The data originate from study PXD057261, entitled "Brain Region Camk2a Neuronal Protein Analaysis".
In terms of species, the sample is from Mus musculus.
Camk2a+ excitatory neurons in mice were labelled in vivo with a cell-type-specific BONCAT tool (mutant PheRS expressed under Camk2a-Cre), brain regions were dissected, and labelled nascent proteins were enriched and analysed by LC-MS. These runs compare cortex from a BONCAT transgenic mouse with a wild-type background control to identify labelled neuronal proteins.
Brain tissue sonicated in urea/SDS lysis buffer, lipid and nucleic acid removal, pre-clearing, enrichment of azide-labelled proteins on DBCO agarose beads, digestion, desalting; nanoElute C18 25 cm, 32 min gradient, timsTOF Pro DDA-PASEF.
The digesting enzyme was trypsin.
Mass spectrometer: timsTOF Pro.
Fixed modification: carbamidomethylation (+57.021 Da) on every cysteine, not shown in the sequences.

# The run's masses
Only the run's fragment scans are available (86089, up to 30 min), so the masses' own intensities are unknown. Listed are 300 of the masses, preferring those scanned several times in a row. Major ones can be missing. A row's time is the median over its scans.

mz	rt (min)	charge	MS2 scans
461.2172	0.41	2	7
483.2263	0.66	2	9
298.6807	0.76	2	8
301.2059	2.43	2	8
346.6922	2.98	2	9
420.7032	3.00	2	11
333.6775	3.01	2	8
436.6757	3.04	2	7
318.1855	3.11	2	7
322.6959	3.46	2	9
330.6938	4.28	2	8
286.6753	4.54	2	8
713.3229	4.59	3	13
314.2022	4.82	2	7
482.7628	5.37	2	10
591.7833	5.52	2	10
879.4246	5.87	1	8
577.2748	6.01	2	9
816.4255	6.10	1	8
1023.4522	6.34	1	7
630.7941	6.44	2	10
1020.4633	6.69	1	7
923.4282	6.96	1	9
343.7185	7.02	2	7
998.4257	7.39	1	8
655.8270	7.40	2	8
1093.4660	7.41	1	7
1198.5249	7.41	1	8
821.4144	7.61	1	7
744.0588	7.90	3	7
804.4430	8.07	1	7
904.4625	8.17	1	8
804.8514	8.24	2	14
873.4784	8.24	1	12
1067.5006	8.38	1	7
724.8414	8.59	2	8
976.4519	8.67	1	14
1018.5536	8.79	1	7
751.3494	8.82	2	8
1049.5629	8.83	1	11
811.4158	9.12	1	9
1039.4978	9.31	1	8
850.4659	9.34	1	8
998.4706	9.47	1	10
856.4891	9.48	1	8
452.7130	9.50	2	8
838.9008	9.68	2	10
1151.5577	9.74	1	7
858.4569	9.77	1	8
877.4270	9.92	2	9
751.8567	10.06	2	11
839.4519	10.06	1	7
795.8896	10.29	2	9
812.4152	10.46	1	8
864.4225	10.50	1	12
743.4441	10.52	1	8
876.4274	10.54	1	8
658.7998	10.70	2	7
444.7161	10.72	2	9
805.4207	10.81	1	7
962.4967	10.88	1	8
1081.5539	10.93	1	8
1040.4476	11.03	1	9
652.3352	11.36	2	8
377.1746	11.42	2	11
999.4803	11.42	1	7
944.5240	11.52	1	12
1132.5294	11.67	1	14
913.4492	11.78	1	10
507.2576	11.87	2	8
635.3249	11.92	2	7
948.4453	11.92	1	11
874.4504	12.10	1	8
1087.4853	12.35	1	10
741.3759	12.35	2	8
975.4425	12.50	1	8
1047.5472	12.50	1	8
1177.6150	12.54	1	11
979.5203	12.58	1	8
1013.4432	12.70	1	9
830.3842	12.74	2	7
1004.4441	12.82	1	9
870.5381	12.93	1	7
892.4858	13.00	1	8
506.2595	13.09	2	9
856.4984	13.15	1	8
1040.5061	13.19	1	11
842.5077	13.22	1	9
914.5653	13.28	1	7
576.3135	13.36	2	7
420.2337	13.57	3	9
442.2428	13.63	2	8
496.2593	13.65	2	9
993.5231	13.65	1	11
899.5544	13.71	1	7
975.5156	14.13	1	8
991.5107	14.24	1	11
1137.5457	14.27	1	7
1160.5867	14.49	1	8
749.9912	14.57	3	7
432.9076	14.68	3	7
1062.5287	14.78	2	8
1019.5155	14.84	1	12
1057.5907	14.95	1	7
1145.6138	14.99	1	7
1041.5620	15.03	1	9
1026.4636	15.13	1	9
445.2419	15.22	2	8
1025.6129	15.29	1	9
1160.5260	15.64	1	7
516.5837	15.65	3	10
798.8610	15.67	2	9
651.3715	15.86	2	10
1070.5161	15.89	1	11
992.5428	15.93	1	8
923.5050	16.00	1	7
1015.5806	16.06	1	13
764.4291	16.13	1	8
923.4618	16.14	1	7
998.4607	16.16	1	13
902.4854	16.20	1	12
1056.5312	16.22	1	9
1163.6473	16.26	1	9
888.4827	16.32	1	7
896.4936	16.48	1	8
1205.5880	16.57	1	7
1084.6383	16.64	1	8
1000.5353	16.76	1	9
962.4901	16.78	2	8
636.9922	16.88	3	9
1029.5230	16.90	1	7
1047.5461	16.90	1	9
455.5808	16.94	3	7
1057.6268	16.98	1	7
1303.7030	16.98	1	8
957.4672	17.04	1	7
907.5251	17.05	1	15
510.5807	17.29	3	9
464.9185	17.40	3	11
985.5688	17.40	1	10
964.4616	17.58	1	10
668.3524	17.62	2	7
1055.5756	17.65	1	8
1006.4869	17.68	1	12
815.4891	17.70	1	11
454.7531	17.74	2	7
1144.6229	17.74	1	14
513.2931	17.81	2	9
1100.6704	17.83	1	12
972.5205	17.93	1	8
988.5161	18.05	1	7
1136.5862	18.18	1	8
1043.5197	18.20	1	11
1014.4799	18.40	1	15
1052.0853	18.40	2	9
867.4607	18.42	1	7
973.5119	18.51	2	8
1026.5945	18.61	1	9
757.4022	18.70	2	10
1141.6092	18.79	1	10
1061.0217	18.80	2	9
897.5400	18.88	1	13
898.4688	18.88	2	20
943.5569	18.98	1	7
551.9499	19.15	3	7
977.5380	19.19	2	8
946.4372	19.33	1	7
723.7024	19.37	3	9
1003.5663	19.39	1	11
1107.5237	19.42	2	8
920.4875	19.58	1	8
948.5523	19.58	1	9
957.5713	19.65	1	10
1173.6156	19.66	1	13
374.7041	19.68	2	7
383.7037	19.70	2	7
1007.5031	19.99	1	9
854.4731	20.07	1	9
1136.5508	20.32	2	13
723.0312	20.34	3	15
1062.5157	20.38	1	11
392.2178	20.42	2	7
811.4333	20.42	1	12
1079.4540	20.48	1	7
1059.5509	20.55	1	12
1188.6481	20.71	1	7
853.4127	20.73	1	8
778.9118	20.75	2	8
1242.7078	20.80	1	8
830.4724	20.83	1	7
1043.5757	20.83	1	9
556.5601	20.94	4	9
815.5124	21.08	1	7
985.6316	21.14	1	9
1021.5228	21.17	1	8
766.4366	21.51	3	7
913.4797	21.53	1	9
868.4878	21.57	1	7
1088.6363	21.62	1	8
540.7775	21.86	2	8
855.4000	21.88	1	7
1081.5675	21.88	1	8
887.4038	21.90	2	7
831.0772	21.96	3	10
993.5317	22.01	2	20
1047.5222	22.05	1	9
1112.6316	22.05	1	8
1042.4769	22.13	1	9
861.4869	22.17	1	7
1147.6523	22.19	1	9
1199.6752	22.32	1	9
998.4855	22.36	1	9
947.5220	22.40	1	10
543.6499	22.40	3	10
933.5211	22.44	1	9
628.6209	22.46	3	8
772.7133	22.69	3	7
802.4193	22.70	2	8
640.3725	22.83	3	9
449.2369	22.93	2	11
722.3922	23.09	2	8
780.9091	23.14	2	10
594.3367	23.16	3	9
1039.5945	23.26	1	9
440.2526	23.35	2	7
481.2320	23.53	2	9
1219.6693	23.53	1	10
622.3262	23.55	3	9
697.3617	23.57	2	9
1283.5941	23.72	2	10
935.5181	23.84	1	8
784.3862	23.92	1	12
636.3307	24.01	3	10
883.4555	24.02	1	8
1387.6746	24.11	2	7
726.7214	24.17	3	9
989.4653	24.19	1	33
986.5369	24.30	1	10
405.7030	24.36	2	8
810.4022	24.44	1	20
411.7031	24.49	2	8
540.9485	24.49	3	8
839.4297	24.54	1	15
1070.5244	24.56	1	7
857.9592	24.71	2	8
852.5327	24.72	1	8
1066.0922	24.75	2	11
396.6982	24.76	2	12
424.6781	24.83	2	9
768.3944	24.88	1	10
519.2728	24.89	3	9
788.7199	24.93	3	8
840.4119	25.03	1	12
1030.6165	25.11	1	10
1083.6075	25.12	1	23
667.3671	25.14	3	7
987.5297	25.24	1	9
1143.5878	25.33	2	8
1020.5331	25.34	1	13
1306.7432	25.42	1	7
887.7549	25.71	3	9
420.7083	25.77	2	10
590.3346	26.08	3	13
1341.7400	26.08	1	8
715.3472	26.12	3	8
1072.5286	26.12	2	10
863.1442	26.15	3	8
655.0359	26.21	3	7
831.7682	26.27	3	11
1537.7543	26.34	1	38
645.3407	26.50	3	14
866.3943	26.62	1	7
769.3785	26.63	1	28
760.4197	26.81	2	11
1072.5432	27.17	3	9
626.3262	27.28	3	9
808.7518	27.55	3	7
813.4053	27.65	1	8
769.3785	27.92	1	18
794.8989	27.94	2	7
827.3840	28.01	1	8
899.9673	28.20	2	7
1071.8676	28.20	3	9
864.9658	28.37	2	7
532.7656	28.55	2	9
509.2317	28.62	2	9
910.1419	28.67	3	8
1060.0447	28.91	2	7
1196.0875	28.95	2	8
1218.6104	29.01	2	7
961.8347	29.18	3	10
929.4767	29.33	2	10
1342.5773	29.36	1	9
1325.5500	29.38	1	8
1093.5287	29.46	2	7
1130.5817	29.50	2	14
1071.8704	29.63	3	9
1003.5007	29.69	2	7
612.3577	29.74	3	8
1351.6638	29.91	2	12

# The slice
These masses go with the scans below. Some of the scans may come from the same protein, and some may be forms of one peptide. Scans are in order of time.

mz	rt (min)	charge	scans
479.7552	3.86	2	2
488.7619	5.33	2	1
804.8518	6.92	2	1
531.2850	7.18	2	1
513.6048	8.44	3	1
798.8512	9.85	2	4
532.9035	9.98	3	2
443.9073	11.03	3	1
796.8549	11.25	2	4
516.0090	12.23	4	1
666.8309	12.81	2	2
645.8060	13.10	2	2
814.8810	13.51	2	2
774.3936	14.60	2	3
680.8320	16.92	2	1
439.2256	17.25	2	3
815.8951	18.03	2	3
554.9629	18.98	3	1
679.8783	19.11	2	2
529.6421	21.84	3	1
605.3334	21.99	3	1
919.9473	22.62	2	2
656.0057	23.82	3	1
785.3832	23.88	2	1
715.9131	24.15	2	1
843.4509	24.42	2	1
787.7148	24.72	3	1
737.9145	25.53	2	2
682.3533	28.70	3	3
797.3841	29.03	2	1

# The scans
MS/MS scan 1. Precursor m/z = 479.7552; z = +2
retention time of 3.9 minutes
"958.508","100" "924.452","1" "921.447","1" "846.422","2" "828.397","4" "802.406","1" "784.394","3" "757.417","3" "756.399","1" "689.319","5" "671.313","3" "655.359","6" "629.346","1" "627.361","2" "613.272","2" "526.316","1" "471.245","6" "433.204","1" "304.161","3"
Proposed peptide: IRQQEER, fairly high, 90%
Annotated peaks:
m/z 304.16: y2 +ER
m/z 433.20: y3 +E
m/z 689.32: y5 +QQ
m/z 526.32: b4
m/z 655.36: b5 +E
m/z 784.39: b6 +E
m/z 671.31: y5-H2O
m/z 828.40: y6-NH3
m/z 627.36: a5
m/z 756.40: a6
m/z 471.25: parent-NH3 2+
m/z 958.51: parent

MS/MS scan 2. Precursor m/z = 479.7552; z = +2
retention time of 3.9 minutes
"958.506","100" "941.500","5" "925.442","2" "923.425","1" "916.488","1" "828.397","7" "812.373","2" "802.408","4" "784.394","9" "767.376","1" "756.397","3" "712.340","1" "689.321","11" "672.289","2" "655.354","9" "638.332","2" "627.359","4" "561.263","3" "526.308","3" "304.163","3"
The same precursor as scan 1 and at about the same time. Recurring here: that scan's b4, b5, b6, y2 and y5.
Proposed peptide: IRQQEER, fairly high, 85%
Annotated peaks:
m/z 304.16: y2 +ER
m/z 561.26: y4 +QE
m/z 689.32: y5 +Q
m/z 526.31: b4
m/z 655.35: b5 +E
m/z 784.39: b6 +E
m/z 672.29: y5-NH3
m/z 828.40: y6-NH3
m/z 638.33: b5-NH3
m/z 767.38: b6-NH3
m/z 627.36: a5
m/z 756.40: a6
m/z 958.51: parent

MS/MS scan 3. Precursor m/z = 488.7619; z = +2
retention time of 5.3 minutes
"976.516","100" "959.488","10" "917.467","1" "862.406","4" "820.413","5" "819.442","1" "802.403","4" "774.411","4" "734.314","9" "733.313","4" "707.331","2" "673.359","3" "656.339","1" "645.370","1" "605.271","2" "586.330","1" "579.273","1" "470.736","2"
Proposed peptide: RLQSTSER, fairly high, 90%
Annotated peaks:
m/z 579.27: y5
m/z 707.33: y6 +Q
m/z 820.41: y7 +L
m/z 586.33: b5
m/z 673.36: b6 +S
m/z 802.40: b7 +E
m/z 656.34: b6-NH3
m/z 645.37: a6
m/z 774.41: a7
m/z 976.52: parent

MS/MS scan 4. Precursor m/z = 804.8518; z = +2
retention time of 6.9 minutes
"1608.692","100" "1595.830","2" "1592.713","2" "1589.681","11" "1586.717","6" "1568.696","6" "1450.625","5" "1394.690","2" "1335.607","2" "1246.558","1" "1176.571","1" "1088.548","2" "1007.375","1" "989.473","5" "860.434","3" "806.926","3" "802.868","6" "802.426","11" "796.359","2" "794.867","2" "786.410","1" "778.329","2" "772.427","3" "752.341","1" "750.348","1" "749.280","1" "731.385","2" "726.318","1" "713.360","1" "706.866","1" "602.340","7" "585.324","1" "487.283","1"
Proposed peptide: SADCSVEEEPW[+15.9949]KR, low, 60%; or SADCSVEEEP[+15.9949]WKR, very low, 10%
Same sequence; the site is what is uncertain.
Annotated peaks, assuming the first:
m/z 602.34: y4
m/z 731.39: y5 +E
m/z 860.43: y6 +E
m/z 989.47: y7 +E
m/z 1088.55: y8 +V
m/z 1335.61: y10 +CS
m/z 1450.63: y11 +D
m/z 749.28: b7
m/z 1007.38: b9 +EE
m/z 487.28: y3-H2O
m/z 585.32: y4-NH3
m/z 713.36: y5-H2O
m/z 752.34: y12-H2O 2+

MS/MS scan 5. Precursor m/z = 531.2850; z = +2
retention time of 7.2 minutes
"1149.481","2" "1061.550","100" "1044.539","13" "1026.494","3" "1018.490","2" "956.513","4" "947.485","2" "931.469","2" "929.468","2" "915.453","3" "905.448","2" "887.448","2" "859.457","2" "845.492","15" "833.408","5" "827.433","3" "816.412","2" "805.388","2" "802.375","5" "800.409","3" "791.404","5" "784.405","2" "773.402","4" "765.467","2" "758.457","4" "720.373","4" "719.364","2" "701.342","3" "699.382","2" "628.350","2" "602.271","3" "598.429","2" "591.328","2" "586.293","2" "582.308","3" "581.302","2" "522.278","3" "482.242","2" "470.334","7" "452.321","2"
Proposed peptide: SESCKPILK, high, 99%
Annotated peaks:
m/z 470.33: y4
m/z 598.43: y5 +K
m/z 758.46: y6 +C
m/z 845.49: y7 +S
m/z 802.38: b7
m/z 915.45: b8 +L
m/z 452.32: y4-H2O
m/z 522.28: parent-H2O 2+

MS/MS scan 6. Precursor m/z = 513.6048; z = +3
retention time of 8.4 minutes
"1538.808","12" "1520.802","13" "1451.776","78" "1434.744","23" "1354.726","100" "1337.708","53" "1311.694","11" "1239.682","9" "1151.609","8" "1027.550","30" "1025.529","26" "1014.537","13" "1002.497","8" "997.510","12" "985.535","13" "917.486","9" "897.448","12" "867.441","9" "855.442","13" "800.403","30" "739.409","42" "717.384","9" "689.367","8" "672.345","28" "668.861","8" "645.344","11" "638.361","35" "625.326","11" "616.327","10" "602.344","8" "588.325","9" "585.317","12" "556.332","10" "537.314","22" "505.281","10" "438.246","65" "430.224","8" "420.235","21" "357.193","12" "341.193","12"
Proposed peptide: SPSRPFQTTVPHGK, high, 99%
Annotated peaks:
m/z 341.19: y3 +HGK
m/z 438.25: y4 +P
m/z 537.31: y5 +V
m/z 638.36: y6 +T
m/z 739.41: y7 +T
m/z 1014.54: y9 +FQ
m/z 1354.73: y12 +SRP
m/z 1451.78: y13 +P
m/z 672.35: b6
m/z 800.40: b7 +Q
m/z 1002.50: b9 +TT
m/z 420.24: y4-H2O
m/z 997.51: y9-NH3
m/z 668.86: y12-H2O 2+
m/z 1434.74: y13-NH3
m/z 717.38: y13-H2O 2+
m/z 1538.81: parent
m/z 585.32: PSRPF internal

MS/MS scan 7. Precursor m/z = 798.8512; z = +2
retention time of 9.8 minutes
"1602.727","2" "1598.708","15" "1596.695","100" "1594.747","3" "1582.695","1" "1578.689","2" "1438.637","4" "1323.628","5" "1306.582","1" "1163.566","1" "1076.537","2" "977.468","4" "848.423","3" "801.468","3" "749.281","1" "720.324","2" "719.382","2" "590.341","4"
Proposed peptide: SADCSVEEEPW[+3.9949]KR, very low, 35%
Annotated peaks:
m/z 590.34: y4
m/z 719.38: y5 +E
m/z 848.42: y6 +E
m/z 977.47: y7 +E
m/z 1076.54: y8 +V
m/z 1163.57: y9 +S
m/z 1438.64: y11 +DC
m/z 749.28: b7
m/z 1306.58: y10-NH3
m/z 1596.70: parent

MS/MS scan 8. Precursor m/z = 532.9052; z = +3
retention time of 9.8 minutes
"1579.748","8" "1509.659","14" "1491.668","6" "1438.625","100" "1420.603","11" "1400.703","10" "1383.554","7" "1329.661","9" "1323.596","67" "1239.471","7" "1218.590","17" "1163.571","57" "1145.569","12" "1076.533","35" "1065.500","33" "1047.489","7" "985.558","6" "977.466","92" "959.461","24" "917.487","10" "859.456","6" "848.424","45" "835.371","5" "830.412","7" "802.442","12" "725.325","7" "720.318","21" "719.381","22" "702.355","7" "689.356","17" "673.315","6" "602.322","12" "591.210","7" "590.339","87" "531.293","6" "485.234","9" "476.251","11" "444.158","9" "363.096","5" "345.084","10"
Proposed peptide: SADCSVEEEPW[+3.9949]KR, fairly high, 85%
Annotated peaks:
m/z 590.34: y4
m/z 719.38: y5 +E
m/z 848.42: y6 +E
m/z 977.47: y7 +E
m/z 1076.53: y8 +V
m/z 1163.57: y9 +S
m/z 1323.60: y10 +C
m/z 1438.63: y11 +D
m/z 1509.66: y12 +A
m/z 702.36: y5-NH3
m/z 830.41: y6-H2O
m/z 959.46: y7-H2O
m/z 1420.60: y11-H2O
m/z 345.08: DCS-H2O internal
m/z 363.10: DCS internal

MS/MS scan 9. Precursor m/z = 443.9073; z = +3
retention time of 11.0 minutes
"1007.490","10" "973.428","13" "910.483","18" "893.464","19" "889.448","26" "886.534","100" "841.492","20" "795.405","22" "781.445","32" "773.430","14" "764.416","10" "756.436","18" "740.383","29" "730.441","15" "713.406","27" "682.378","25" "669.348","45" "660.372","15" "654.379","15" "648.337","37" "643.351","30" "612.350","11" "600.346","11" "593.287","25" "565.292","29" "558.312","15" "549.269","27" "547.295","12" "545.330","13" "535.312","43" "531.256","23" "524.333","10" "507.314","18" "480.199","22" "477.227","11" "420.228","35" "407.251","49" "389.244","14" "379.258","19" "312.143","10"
Proposed peptide: RIHQFVECLK, high, 99%
Annotated peaks:
m/z 420.23: y3 +CLK
m/z 549.27: y4 +E
m/z 648.34: y5 +V
m/z 795.41: y6 +F
m/z 407.25: b3 +RIH
m/z 535.31: b4 +Q
m/z 682.38: b5 +F
m/z 781.45: b6 +V
m/z 910.48: b7 +E
m/z 531.26: y4-H2O
m/z 389.24: b3-H2O
m/z 764.42: b6-NH3
m/z 893.46: b7-NH3
m/z 379.26: a3
m/z 507.31: a4
m/z 654.38: a5

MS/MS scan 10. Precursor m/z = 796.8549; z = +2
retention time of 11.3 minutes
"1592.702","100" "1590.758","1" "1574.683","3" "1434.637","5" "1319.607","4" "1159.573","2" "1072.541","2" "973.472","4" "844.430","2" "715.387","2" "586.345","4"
Against scan 8, the neutral mass is about 4.00 Da lighter. Shifted by that mass: scan 8's y4 to 586.35, y5 to 715.39, y6 to 844.43, y7 to 973.47, y8 to 1072.54.
Proposed peptide: SADCSVEEEPWKR, high, 99%
Annotated peaks:
m/z 586.35: y4
m/z 715.39: y5 +E
m/z 844.43: y6 +E
m/z 973.47: y7 +E
m/z 1072.54: y8 +V
m/z 1159.57: y9 +S
m/z 1319.61: y10 +C
m/z 1434.64: y11 +D
m/z 1592.70: parent

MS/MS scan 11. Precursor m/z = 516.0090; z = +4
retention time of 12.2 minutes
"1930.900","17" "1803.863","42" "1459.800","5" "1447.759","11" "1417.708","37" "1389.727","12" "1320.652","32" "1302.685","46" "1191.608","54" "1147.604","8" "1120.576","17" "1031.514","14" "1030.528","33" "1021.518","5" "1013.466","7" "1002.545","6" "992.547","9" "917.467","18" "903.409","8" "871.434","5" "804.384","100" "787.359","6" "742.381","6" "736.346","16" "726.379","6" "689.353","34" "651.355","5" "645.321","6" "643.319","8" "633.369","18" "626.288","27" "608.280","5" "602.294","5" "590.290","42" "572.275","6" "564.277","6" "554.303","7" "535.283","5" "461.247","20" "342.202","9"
Proposed peptide: no confident match

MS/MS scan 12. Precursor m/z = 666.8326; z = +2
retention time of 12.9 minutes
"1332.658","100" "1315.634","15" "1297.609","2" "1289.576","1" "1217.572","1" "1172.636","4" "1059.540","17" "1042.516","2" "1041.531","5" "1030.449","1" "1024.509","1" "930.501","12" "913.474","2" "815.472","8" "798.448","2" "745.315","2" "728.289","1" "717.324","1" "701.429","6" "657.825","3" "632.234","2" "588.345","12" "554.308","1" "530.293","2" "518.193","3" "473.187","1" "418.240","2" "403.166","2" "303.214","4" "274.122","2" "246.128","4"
Proposed peptide: CLEDNLGIDKR, high, 99%
Annotated peaks:
m/z 303.21: y2 +KR
m/z 418.24: y3 +D
m/z 588.35: y5 +GI
m/z 701.43: y6 +L
m/z 815.47: y7 +N
m/z 930.50: y8 +D
m/z 1059.54: y9 +E
m/z 1172.64: y10 +L
m/z 274.12: b2 +CL
m/z 403.17: b3 +E
m/z 518.19: b4 +D
m/z 632.23: b5 +N
m/z 745.32: b6 +L
m/z 1030.45: b9 +GID
m/z 798.45: y7-NH3
m/z 913.47: y8-NH3
m/z 1041.53: y9-H2O
m/z 1042.52: y9-NH3
m/z 728.29: b6-NH3
m/z 246.13: a2
m/z 717.32: a6
m/z 657.83: parent-H2O 2+
m/z 1332.66: parent

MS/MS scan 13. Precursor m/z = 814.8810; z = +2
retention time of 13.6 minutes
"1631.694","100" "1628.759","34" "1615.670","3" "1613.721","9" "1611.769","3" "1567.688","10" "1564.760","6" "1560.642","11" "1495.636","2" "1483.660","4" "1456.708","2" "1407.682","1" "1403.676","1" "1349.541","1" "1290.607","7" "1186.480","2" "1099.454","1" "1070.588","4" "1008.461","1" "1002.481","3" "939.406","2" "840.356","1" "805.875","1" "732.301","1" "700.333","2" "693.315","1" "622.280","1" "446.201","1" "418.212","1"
Proposed peptide: QD[-18.0106]LPNAM[+15.9949]NAAEITDK, very low, 35%
Annotated peaks:
m/z 1008.46: y9
m/z 1290.61: y12 +PNA
m/z 1403.68: y13 +L
m/z 1483.66: y14-NH3
m/z 418.21: b4-H2O
m/z 805.88: parent-H2O 2+
m/z 1628.76: parent

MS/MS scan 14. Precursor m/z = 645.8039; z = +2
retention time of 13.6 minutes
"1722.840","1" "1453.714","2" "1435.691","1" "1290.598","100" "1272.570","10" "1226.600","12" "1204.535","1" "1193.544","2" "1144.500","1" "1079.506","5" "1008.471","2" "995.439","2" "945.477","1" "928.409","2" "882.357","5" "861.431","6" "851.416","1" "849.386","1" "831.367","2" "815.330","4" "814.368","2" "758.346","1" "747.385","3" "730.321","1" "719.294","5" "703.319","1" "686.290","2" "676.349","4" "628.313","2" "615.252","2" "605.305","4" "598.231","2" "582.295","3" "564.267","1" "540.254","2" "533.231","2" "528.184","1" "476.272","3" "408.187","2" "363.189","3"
Proposed peptide: PNAM[+15.9949]NAAEITDK, high, 99%
Annotated peaks:
m/z 363.19: y3 +TDK
m/z 476.27: y4 +I
m/z 605.31: y5 +E
m/z 676.35: y6 +A
m/z 747.39: y7 +A
m/z 861.43: y8 +N
m/z 1008.47: y9 +M[+15.9949]
m/z 1079.51: y10 +A
m/z 540.25: y10 2+
m/z 1193.54: y11 +N
m/z 615.25: b6
m/z 686.29: b7 +A
m/z 815.33: b8 +E
m/z 928.41: b9 +I
m/z 1144.50: b11 +TD
m/z 598.23: b6-NH3
m/z 1290.60: parent

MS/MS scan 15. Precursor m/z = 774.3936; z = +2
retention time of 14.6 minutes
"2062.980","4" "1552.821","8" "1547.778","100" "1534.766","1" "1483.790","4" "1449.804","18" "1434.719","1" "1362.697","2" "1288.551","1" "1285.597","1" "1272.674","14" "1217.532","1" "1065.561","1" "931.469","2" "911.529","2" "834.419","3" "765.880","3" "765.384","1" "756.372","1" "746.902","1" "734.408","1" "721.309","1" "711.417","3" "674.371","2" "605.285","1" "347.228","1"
Proposed peptide: FDM[+15.9949]QVTVPRPDVK, low, 60%
Annotated peaks:
m/z 711.42: y6
m/z 911.53: y8 +TV
m/z 1285.60: b11-NH3
m/z 765.38: parent-H2O 2+
m/z 765.88: parent-NH3 2+

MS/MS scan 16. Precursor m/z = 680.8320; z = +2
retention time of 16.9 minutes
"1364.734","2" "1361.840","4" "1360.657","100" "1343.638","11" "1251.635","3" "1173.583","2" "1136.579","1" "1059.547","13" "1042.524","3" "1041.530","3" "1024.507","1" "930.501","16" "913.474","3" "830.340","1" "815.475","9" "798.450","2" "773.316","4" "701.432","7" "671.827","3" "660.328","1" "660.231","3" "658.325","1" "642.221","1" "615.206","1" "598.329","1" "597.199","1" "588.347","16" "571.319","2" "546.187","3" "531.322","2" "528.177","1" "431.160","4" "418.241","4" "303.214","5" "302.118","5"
Relative to scan 12, the neutral mass is about 28.00 Da heavier. Shared peaks include scan 12's y2, y3, y5, y6, y7, y8 and y9. Moved by the same mass: that scan's b2 to 302.12, b3 to 431.16, b4 to 546.19, b5 to 660.23, b6 to 773.32.
Proposed peptide: [+27.9949]-CLEDNLGIDKR, fairly high, 85%
Annotated peaks:
m/z 303.21: y2 +KR
m/z 418.24: y3 +D
m/z 531.32: y4 +I
m/z 588.35: y5 +G
m/z 701.43: y6 +L
m/z 815.48: y7 +N
m/z 930.50: y8 +D
m/z 1059.55: y9 +E
m/z 302.12: b2 +[+27.9949]-CL
m/z 431.16: b3 +E
m/z 546.19: b4 +D
m/z 660.23: b5 +N
m/z 773.32: b6 +L
m/z 830.34: b7 +G
m/z 571.32: y5-NH3
m/z 798.45: y7-NH3
m/z 913.47: y8-NH3
m/z 1041.53: y9-H2O
m/z 1042.52: y9-NH3
m/z 528.18: b4-H2O
m/z 642.22: b5-H2O
m/z 671.83: parent-H2O 2+
m/z 1360.66: parent

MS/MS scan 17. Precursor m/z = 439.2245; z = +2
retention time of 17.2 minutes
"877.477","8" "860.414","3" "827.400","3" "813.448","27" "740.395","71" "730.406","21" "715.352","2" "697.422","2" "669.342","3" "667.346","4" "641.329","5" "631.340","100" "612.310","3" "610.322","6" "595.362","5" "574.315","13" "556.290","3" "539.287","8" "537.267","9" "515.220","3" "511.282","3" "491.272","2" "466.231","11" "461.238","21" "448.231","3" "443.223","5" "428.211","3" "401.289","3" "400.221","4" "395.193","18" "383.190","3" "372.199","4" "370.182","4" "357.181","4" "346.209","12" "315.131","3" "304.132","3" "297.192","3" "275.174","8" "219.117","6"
Proposed peptide: M[+15.9949]VGLDAAGK, high, 99%
Annotated peaks:
m/z 275.17: y3 +AGK
m/z 346.21: y4 +A
m/z 461.24: y5 +D
m/z 574.32: y6 +L
m/z 631.34: y7 +G
m/z 730.41: y8 +V
m/z 304.13: b3 +M[+15.9949]VG
m/z 443.22: y5-H2O
m/z 610.32: b7-CH4SO
m/z 219.12: a2
m/z 315.13: DAAG internal

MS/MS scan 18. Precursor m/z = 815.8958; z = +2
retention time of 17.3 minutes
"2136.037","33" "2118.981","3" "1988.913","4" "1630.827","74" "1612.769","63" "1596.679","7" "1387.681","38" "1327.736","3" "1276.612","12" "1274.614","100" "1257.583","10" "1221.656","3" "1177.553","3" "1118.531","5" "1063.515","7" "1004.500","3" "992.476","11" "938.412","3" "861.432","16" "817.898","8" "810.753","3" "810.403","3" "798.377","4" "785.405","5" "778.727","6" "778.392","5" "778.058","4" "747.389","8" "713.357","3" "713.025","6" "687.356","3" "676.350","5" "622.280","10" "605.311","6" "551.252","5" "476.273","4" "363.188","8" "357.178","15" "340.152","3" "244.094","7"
Relative to scan 14, this peptide measures about 340.18 Da heavier. The peaks in common include scan 14's y3, y4, y5, y6, y7 and y8.
Proposed peptide: QDLPNAMNAAEITDK, high, 99%
Annotated peaks:
m/z 363.19: y3 +TDK
m/z 476.27: y4 +I
m/z 605.31: y5 +E
m/z 676.35: y6 +A
m/z 747.39: y7 +A
m/z 861.43: y8 +N
m/z 992.48: y9 +M
m/z 1063.52: y10 +A
m/z 1177.55: y11 +N
m/z 1274.61: y12 +P
m/z 1387.68: y13 +L
m/z 244.09: b2 +QD
m/z 357.18: b3 +L
m/z 1257.58: y12-NH3
m/z 340.15: b3-NH3
m/z 551.25: b5-NH3
m/z 622.28: b6-NH3
m/z 938.41: b9-NH3

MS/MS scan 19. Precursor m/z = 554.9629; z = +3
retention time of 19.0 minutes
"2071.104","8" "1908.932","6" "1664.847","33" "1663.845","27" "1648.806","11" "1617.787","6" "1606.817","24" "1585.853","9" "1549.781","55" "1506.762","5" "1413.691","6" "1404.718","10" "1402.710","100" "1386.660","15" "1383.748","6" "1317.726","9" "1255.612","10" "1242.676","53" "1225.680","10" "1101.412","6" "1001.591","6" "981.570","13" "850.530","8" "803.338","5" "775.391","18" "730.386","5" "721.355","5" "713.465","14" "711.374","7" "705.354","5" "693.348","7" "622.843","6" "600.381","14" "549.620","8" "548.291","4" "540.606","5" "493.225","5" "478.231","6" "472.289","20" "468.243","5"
Proposed peptide: unidentified
Several fragments fit a peptide of similar m/z: GGFCNFMHLKPISR (3+, m/z 555.28): y4 472.29, y5 600.38, y6 713.47, y7 850.53, y8 981.57, y10 1242.68, y11 1402.71, y12 1549.78

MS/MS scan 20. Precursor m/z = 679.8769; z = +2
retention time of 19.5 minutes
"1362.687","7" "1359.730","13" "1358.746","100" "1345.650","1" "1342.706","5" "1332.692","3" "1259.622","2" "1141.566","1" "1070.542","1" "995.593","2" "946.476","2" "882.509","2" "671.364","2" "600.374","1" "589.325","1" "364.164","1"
Proposed peptide: RLQLIEELCGK, low, 60%
Annotated peaks:
m/z 364.16: y3 +CGK
m/z 882.51: b7
m/z 995.59: b8 +L
m/z 671.36: parent-NH3 2+
m/z 1358.75: parent

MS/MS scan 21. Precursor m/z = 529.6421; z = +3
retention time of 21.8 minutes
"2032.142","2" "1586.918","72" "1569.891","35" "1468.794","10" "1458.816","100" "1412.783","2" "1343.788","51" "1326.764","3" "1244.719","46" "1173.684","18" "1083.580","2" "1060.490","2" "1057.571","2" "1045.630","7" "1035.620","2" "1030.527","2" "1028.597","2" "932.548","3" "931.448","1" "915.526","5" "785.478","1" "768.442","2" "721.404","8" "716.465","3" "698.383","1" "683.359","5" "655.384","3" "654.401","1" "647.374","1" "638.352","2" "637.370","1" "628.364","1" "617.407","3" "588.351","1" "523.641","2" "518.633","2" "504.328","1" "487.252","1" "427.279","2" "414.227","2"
Proposed peptide: KDVAQIFNNILRR, high, 99%
Annotated peaks:
m/z 785.48: y6
m/z 932.55: y7 +F
m/z 1045.63: y8 +I
m/z 1173.68: y9 +Q
m/z 1244.72: y10 +A
m/z 1343.79: y11 +V
m/z 1458.82: y12 +D
m/z 414.23: b4
m/z 655.38: b6 +QI
m/z 1030.53: b9 +FNN
m/z 1412.78: b12 +ILR
m/z 427.28: y3-NH3
m/z 654.40: y5-NH3
m/z 768.44: y6-NH3
m/z 915.53: y7-NH3
m/z 1028.60: y8-NH3
m/z 1326.76: y11-NH3
m/z 721.40: y12-NH3 2+
m/z 637.37: b6-H2O
m/z 638.35: b6-NH3
m/z 698.38: b12-NH3 2+
m/z 523.64: parent-H2O 3+
m/z 1586.92: parent

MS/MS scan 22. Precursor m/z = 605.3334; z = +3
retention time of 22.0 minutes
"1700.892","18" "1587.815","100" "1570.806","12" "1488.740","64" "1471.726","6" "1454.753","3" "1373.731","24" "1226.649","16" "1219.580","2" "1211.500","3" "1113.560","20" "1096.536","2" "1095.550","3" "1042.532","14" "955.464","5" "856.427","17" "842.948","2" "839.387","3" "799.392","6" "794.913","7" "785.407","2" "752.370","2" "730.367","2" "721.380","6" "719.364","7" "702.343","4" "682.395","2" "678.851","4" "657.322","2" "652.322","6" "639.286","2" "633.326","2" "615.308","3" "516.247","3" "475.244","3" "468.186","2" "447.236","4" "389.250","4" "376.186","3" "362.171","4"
Proposed peptide: LIVDFLASVHNTDNKK, high, 99%
Annotated peaks:
m/z 389.25: y3 +NKK
m/z 719.36: y6 +NTD
m/z 856.43: y7 +H
m/z 1042.53: y9 +SV
m/z 1113.56: y10 +A
m/z 1226.65: y11 +L
m/z 1373.73: y12 +F
m/z 1488.74: y13 +D
m/z 1587.82: y14 +V
m/z 1700.89: y15 +I
m/z 702.34: y6-NH3
m/z 1095.55: y10-H2O
m/z 1096.54: y10-NH3
m/z 678.85: y12-NH3 2+
m/z 1471.73: y13-NH3
m/z 1570.81: y14-NH3
m/z 785.41: y14-H2O 2+
m/z 362.17: VDF internal
m/z 376.19: DFL internal
m/z 468.19: HNTD internal

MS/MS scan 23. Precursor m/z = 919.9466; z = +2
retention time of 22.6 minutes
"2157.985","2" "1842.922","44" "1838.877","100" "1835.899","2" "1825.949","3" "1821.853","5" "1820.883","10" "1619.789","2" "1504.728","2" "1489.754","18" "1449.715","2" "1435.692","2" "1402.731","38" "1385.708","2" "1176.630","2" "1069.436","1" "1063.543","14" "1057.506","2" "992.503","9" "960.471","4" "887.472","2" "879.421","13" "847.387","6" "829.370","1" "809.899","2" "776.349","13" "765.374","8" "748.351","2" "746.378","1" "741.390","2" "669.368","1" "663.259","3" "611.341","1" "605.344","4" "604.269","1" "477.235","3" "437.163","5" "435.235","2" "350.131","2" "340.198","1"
Proposed peptide: GYESPEIALNCGIM[+15.9949]LR, high, 99%
Annotated peaks:
m/z 435.24: y3 +M[+15.9949]LR
m/z 605.34: y5 +GI
m/z 765.37: y6 +C
m/z 879.42: y7 +N
m/z 992.50: y8 +L
m/z 1063.54: y9 +A
m/z 1176.63: y10 +I
m/z 1402.73: y12 +PE
m/z 1489.75: y13 +S
m/z 809.90: y14 2+ +E
m/z 350.13: b3 +GYE
m/z 437.16: b4 +S
m/z 663.26: b6 +PE
m/z 776.35: b7 +I
m/z 847.39: b8 +A
m/z 960.47: b9 +L
m/z 748.35: y6-NH3
m/z 1385.71: y12-NH3
m/z 829.37: b8-H2O
m/z 1838.88: parent

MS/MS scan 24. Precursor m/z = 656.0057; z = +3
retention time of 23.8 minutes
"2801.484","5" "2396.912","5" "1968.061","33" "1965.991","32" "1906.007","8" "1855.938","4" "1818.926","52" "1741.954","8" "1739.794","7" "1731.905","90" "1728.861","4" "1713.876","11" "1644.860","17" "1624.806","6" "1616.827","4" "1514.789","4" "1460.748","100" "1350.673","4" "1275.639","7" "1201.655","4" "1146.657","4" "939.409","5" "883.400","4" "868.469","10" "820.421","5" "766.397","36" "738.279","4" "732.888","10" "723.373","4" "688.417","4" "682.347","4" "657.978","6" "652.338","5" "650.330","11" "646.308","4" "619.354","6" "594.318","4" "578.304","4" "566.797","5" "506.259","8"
Proposed peptide: FSSLAPDLDRLNELGYR, fairly high, 90%
Annotated peaks:
m/z 682.35: y11 2+
m/z 1460.75: y12 +P
m/z 766.40: y13 2+ +A
m/z 1644.86: y14 +L
m/z 1731.91: y15 +S
m/z 1818.93: y16 +S
m/z 506.26: b5
m/z 1713.88: y15-H2O
m/z 650.33: parent-NH3 3+
m/z 1965.99: parent

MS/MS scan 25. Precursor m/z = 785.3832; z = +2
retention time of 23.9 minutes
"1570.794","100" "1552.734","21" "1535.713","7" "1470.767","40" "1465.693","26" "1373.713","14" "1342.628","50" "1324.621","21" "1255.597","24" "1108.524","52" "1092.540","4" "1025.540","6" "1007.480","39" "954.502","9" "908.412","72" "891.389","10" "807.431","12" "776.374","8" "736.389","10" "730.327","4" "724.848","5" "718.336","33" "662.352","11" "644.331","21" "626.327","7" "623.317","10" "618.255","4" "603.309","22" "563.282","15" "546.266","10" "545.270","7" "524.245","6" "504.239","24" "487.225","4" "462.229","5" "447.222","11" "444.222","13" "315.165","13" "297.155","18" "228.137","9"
Proposed peptide: NISFTVW[+3.9949]DVGGQDK, fairly high, 90%
Annotated peaks:
m/z 447.22: y4
m/z 504.24: y5 +G
m/z 603.31: y6 +V
m/z 718.34: y7 +D
m/z 908.41: y8 +W[+3.9949]
m/z 1007.48: y9 +V
m/z 1108.52: y10 +T
m/z 1255.60: y11 +F
m/z 1342.63: y12 +S
m/z 228.14: b2 +NI
m/z 315.17: b3 +S
m/z 462.23: b4 +F
m/z 563.28: b5 +T
m/z 662.35: b6 +V
m/z 891.39: y8-NH3
m/z 1324.62: y12-H2O
m/z 297.16: b3-H2O
m/z 444.22: b4-H2O
m/z 545.27: b5-H2O
m/z 776.37: parent-H2O 2+

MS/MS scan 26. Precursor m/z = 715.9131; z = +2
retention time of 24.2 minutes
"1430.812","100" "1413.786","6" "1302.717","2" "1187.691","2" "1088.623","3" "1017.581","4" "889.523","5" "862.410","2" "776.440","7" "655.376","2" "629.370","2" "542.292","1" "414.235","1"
Against scan 21, the neutral mass is about 156.09 Da lighter. Shared peaks include scan 21's b4 and b6. Shifted by that mass: that scan's y6 to 629.37 (y5 here), y7 to 776.44 (y6 here), y8 to 889.52 (y7 here), y9 to 1017.58 (y8 here), y10 to 1088.62 (y9 here).
Proposed peptide: KDVAQIFNNILR, high, 99%
Annotated peaks:
m/z 629.37: y5
m/z 776.44: y6 +F
m/z 889.52: y7 +I
m/z 1017.58: y8 +Q
m/z 1088.62: y9 +A
m/z 1187.69: y10 +V
m/z 1302.72: y11 +D
m/z 414.24: b4
m/z 542.29: b5 +Q
m/z 655.38: b6 +I
m/z 1430.81: parent

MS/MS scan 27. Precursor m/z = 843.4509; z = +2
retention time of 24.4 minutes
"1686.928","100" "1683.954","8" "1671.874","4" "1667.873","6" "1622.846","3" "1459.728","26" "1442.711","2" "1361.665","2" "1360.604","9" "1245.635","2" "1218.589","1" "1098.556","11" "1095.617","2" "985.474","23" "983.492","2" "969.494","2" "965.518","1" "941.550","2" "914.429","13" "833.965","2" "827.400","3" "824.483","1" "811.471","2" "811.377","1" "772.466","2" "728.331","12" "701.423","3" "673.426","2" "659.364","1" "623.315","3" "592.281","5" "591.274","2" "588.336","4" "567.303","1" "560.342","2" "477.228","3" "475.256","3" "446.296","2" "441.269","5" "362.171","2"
Compared with scan 22, this peptide measures about 128.09 Da lighter. Moved by the same mass: that scan's y6 to 591.27 (y5 here), y7 to 728.33 (y6 here), y9 to 914.43 (y8 here), y10 to 985.47 (y9 here), y11 to 1098.56 (y10 here).
Proposed peptide: LIVDFLASVHNTDNK, high, 99%
Annotated peaks:
m/z 477.23: y4
m/z 591.27: y5 +N
m/z 728.33: y6 +H
m/z 827.40: y7 +V
m/z 914.43: y8 +S
m/z 985.47: y9 +A
m/z 1098.56: y10 +L
m/z 1245.64: y11 +F
m/z 623.32: y11 2+
m/z 1459.73: y13 +VD
m/z 441.27: b4
m/z 588.34: b5 +F
m/z 701.42: b6 +L
m/z 772.47: b7 +A
m/z 1095.62: b10 +SVH
m/z 1442.71: y13-NH3
m/z 560.34: a5
m/z 673.43: a6
m/z 362.17: VDF internal
m/z 475.26: IVDF internal

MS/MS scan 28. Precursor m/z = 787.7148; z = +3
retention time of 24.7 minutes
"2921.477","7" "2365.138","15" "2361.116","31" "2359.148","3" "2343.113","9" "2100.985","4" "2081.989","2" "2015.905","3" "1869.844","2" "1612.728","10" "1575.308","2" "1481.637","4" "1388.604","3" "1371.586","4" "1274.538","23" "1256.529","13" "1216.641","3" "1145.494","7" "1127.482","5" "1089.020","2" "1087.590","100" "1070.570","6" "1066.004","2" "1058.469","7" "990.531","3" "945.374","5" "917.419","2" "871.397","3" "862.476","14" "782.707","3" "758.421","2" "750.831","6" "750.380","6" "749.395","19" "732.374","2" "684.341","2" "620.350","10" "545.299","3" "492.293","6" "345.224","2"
Proposed peptide: FLEEHECLSEPQLEQFLGR, high, 99%
Annotated peaks:
m/z 345.22: y3 +LGR
m/z 492.29: y4 +F
m/z 620.35: y5 +Q
m/z 749.40: y6 +E
m/z 862.48: y7 +L
m/z 990.53: y8 +Q
m/z 1087.59: y9 +P
m/z 1216.64: y10 +E
m/z 2100.99: y17
m/z 945.37: b7
m/z 1058.47: b8 +L
m/z 1145.49: b9 +S
m/z 1274.54: b10 +E
m/z 1371.59: b11 +P
m/z 1612.73: b13 +QL
m/z 871.40: b14 2+ +E
m/z 1869.84: b15 +Q
m/z 732.37: y6-NH3
m/z 1070.57: y9-NH3
m/z 1127.48: b9-H2O
m/z 1256.53: b10-H2O
m/z 1481.64: b12-H2O
m/z 2361.12: parent

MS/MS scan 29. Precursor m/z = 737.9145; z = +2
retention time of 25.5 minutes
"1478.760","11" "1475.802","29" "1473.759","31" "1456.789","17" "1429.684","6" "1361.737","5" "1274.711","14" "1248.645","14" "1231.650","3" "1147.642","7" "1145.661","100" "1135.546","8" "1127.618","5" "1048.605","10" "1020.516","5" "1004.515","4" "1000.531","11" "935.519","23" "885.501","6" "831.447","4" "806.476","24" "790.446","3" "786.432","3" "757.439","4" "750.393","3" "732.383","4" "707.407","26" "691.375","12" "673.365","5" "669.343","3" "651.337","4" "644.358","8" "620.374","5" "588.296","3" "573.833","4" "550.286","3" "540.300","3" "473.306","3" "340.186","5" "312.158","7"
Proposed peptide: LSEPLEVSFINVK, high, 99%
Annotated peaks:
m/z 473.31: y4
m/z 620.37: y5 +F
m/z 707.41: y6 +S
m/z 806.48: y7 +V
m/z 935.52: y8 +E
m/z 1048.61: y9 +L
m/z 1145.66: y10 +P
m/z 1274.71: y11 +E
m/z 1361.74: y12 +S
m/z 540.30: b5
m/z 669.34: b6 +E
m/z 312.16: b3-H2O
m/z 651.34: b6-H2O
m/z 750.39: b7-H2O
m/z 340.19: EPL internal
Probably co-isolated: ILTFDQLALESPK (2+, m/z 737.91): y6 644.36, y7 757.44, y8 885.50, y9 1000.53, b11 1231.65, y11 1248.65

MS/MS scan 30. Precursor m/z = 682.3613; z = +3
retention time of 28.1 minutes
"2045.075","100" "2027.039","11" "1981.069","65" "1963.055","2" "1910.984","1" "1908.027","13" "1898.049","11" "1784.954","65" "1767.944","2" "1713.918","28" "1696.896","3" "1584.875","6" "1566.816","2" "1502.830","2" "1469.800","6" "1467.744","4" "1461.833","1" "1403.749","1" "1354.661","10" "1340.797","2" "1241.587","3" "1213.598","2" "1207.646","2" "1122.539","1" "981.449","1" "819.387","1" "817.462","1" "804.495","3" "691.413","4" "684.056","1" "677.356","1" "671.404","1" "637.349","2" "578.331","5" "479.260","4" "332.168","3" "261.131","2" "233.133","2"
Proposed peptide: M[+15.9949]LAEDELRD[-18.0106]AVLLVFANK, low, 60%; or M[+15.9949]LAED[-18.0106]ELRDAVLLVFANK, very low, 20%; or M[+15.9949]LAEDE[-18.0106]LRDAVLLVFANK, very low, 5%
Same sequence; the site is what is uncertain.
Annotated peaks, assuming the first:
m/z 479.26: y4
m/z 578.33: y5 +V
m/z 691.41: y6 +L
m/z 804.50: y7 +L
m/z 1340.80: y12
m/z 1584.88: y14 +DE
m/z 1898.05: y17 +LAE
m/z 261.13: b2 +M[+15.9949]L
m/z 332.17: b3 +A
m/z 1241.59: b11
m/z 1354.66: b12 +L
m/z 1467.74: b13 +L
m/z 1566.82: b14 +V
m/z 1713.92: b15 +F
m/z 1784.95: b16 +A
m/z 1696.90: y15-NH3
m/z 1767.94: y16-NH3
m/z 1403.75: b13-CH4SO
m/z 1502.83: b14-CH4SO
m/z 233.13: a2
m/z 2045.08: parent

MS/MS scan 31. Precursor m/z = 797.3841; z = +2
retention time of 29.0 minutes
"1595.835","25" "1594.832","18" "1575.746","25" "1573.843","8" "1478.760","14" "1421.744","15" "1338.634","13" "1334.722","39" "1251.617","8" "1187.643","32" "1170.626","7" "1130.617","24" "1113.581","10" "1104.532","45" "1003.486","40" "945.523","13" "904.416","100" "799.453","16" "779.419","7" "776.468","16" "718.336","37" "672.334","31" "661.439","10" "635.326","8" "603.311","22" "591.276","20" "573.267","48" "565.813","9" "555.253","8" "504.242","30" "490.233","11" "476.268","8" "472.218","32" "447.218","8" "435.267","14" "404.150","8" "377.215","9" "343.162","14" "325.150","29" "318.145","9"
Compared with scan 25, this peptide measures about 24.00 Da heavier. Shared peaks include scan 25's y4, y5, y6 and y7.
Proposed peptide: [+27.9949]-NISFTVWDVGGQDK, fairly high, 90%
Annotated peaks:
m/z 447.22: y4
m/z 504.24: y5 +G
m/z 603.31: y6 +V
m/z 718.34: y7 +D
m/z 904.42: y8 +W
m/z 1003.49: y9 +V
m/z 1104.53: y10 +T
m/z 1338.63: y12 +SF
m/z 343.16: b3 +[+27.9949]-NIS
m/z 490.23: b4 +F
m/z 591.28: b5 +T
m/z 325.15: b3-H2O
m/z 472.22: b4-H2O
m/z 573.27: b5-H2O
m/z 672.33: b6-H2O

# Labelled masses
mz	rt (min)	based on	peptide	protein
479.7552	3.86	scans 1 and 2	IRQQEER	-
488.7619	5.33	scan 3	RLQSTSER	Yme1l1
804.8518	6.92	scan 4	SADCSVEEEPW[+15.9949]KR (uncertain)	Slc1a2, if the peptide is right
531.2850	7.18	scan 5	SESCKPILK	Stxbp5l
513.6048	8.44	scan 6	SPSRPFQTTVPHGK	Stxbp5l
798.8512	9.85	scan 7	SADCSVEEEPW[+3.9949]KR (only a guess)	Slc1a2, if the peptide is right
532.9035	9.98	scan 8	SADCSVEEEPW[+3.9949]KR	Slc1a2
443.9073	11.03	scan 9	RIHQFVECLK	Abhd6
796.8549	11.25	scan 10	SADCSVEEEPWKR	Slc1a2
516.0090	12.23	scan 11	unassigned	-
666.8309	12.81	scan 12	CLEDNLGIDKR	Slc1a2
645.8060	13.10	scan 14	PNAM[+15.9949]NAAEITDK	Arf1 (or a close relative)
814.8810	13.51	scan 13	QD[-18.0106]LPNAM[+15.9949]NAAEITDK (only a guess)	Arf1 (or a close relative), if the peptide is right
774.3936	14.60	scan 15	FDM[+15.9949]QVTVPRPDVK (uncertain)	Yme1l1, if the peptide is right
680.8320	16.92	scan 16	[+27.9949]-CLEDNLGIDKR	Slc1a2
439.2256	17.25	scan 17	M[+15.9949]VGLDAAGK	Arf1 (or a close relative)
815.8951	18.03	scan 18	QDLPNAMNAAEITDK	Arf1 (or a close relative)
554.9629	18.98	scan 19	unassigned	-
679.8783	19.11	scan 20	RLQLIEELCGK (uncertain)	Syne1, if the peptide is right
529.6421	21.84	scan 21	KDVAQIFNNILRR	Cab39
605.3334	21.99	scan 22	LIVDFLASVHNTDNKK	Abhd6
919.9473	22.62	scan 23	GYESPEIALNCGIM[+15.9949]LR	Cab39
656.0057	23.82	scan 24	FSSLAPDLDRLNELGYR	Syne1
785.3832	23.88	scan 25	NISFTVW[+3.9949]DVGGQDK	Arf1 (or a close relative)
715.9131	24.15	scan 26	KDVAQIFNNILR	Cab39
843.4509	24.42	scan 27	LIVDFLASVHNTDNK	Abhd6
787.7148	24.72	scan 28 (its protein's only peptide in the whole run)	FLEEHECLSEPQLEQFLGR	Kcnk1 (rests on one peptide)
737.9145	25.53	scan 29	LSEPLEVSFINVK	Syne1
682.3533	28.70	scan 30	M[+15.9949]LAEDELRD[-18.0106]AVLLVFANK (site uncertain)	Arf1 (or a close relative)
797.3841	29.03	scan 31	[+27.9949]-NISFTVWDVGGQDK	Arf1 (or a close relative)

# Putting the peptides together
- Scans 5 and 6: 2 peptides of Syntaxin-binding protein 5-like (Stxbp5l, Q5DQR4). These scans cover residues 280-293 and 301-309 of its 1185 residues.
- Scans 8, 10, 12 and 16: 2 peptides of Excitatory amino acid transporter 2 (Slc1a2, P43006). These scans cover residues 373-383 and 558-570 of its 572 residues. Scans 4 and 7 may belong here too.
- Scans 9, 22 and 27: 3 peptides of Monoacylglycerol lipase ABHD6 (Abhd6, Q8R2Y0). These scans cover residues 127-136 and 319-334 of its 336 residues.
- Scans 14, 17, 18, 25, 30 and 31: 5 peptides of ADP-ribosylation factor 1 (Arf1, P84078). These scans cover residues 22-30, 60-73 and 110-142 of its 181 residues. Each could also come from a close relative. Scan 13 may belong here too.
- Scans 21, 23 and 26: 3 peptides of Calcium-binding protein 39 (Cab39, Q06138). These scans cover residues 96-108 and 133-148 of its 341 residues.
- Scans 24 and 29: 2 peptides of Nesprin-1 (Syne1, Q6ZWR6). These scans cover residues 731-743 and 7406-7422 of its 8799 residues. Scan 20 may belong here too.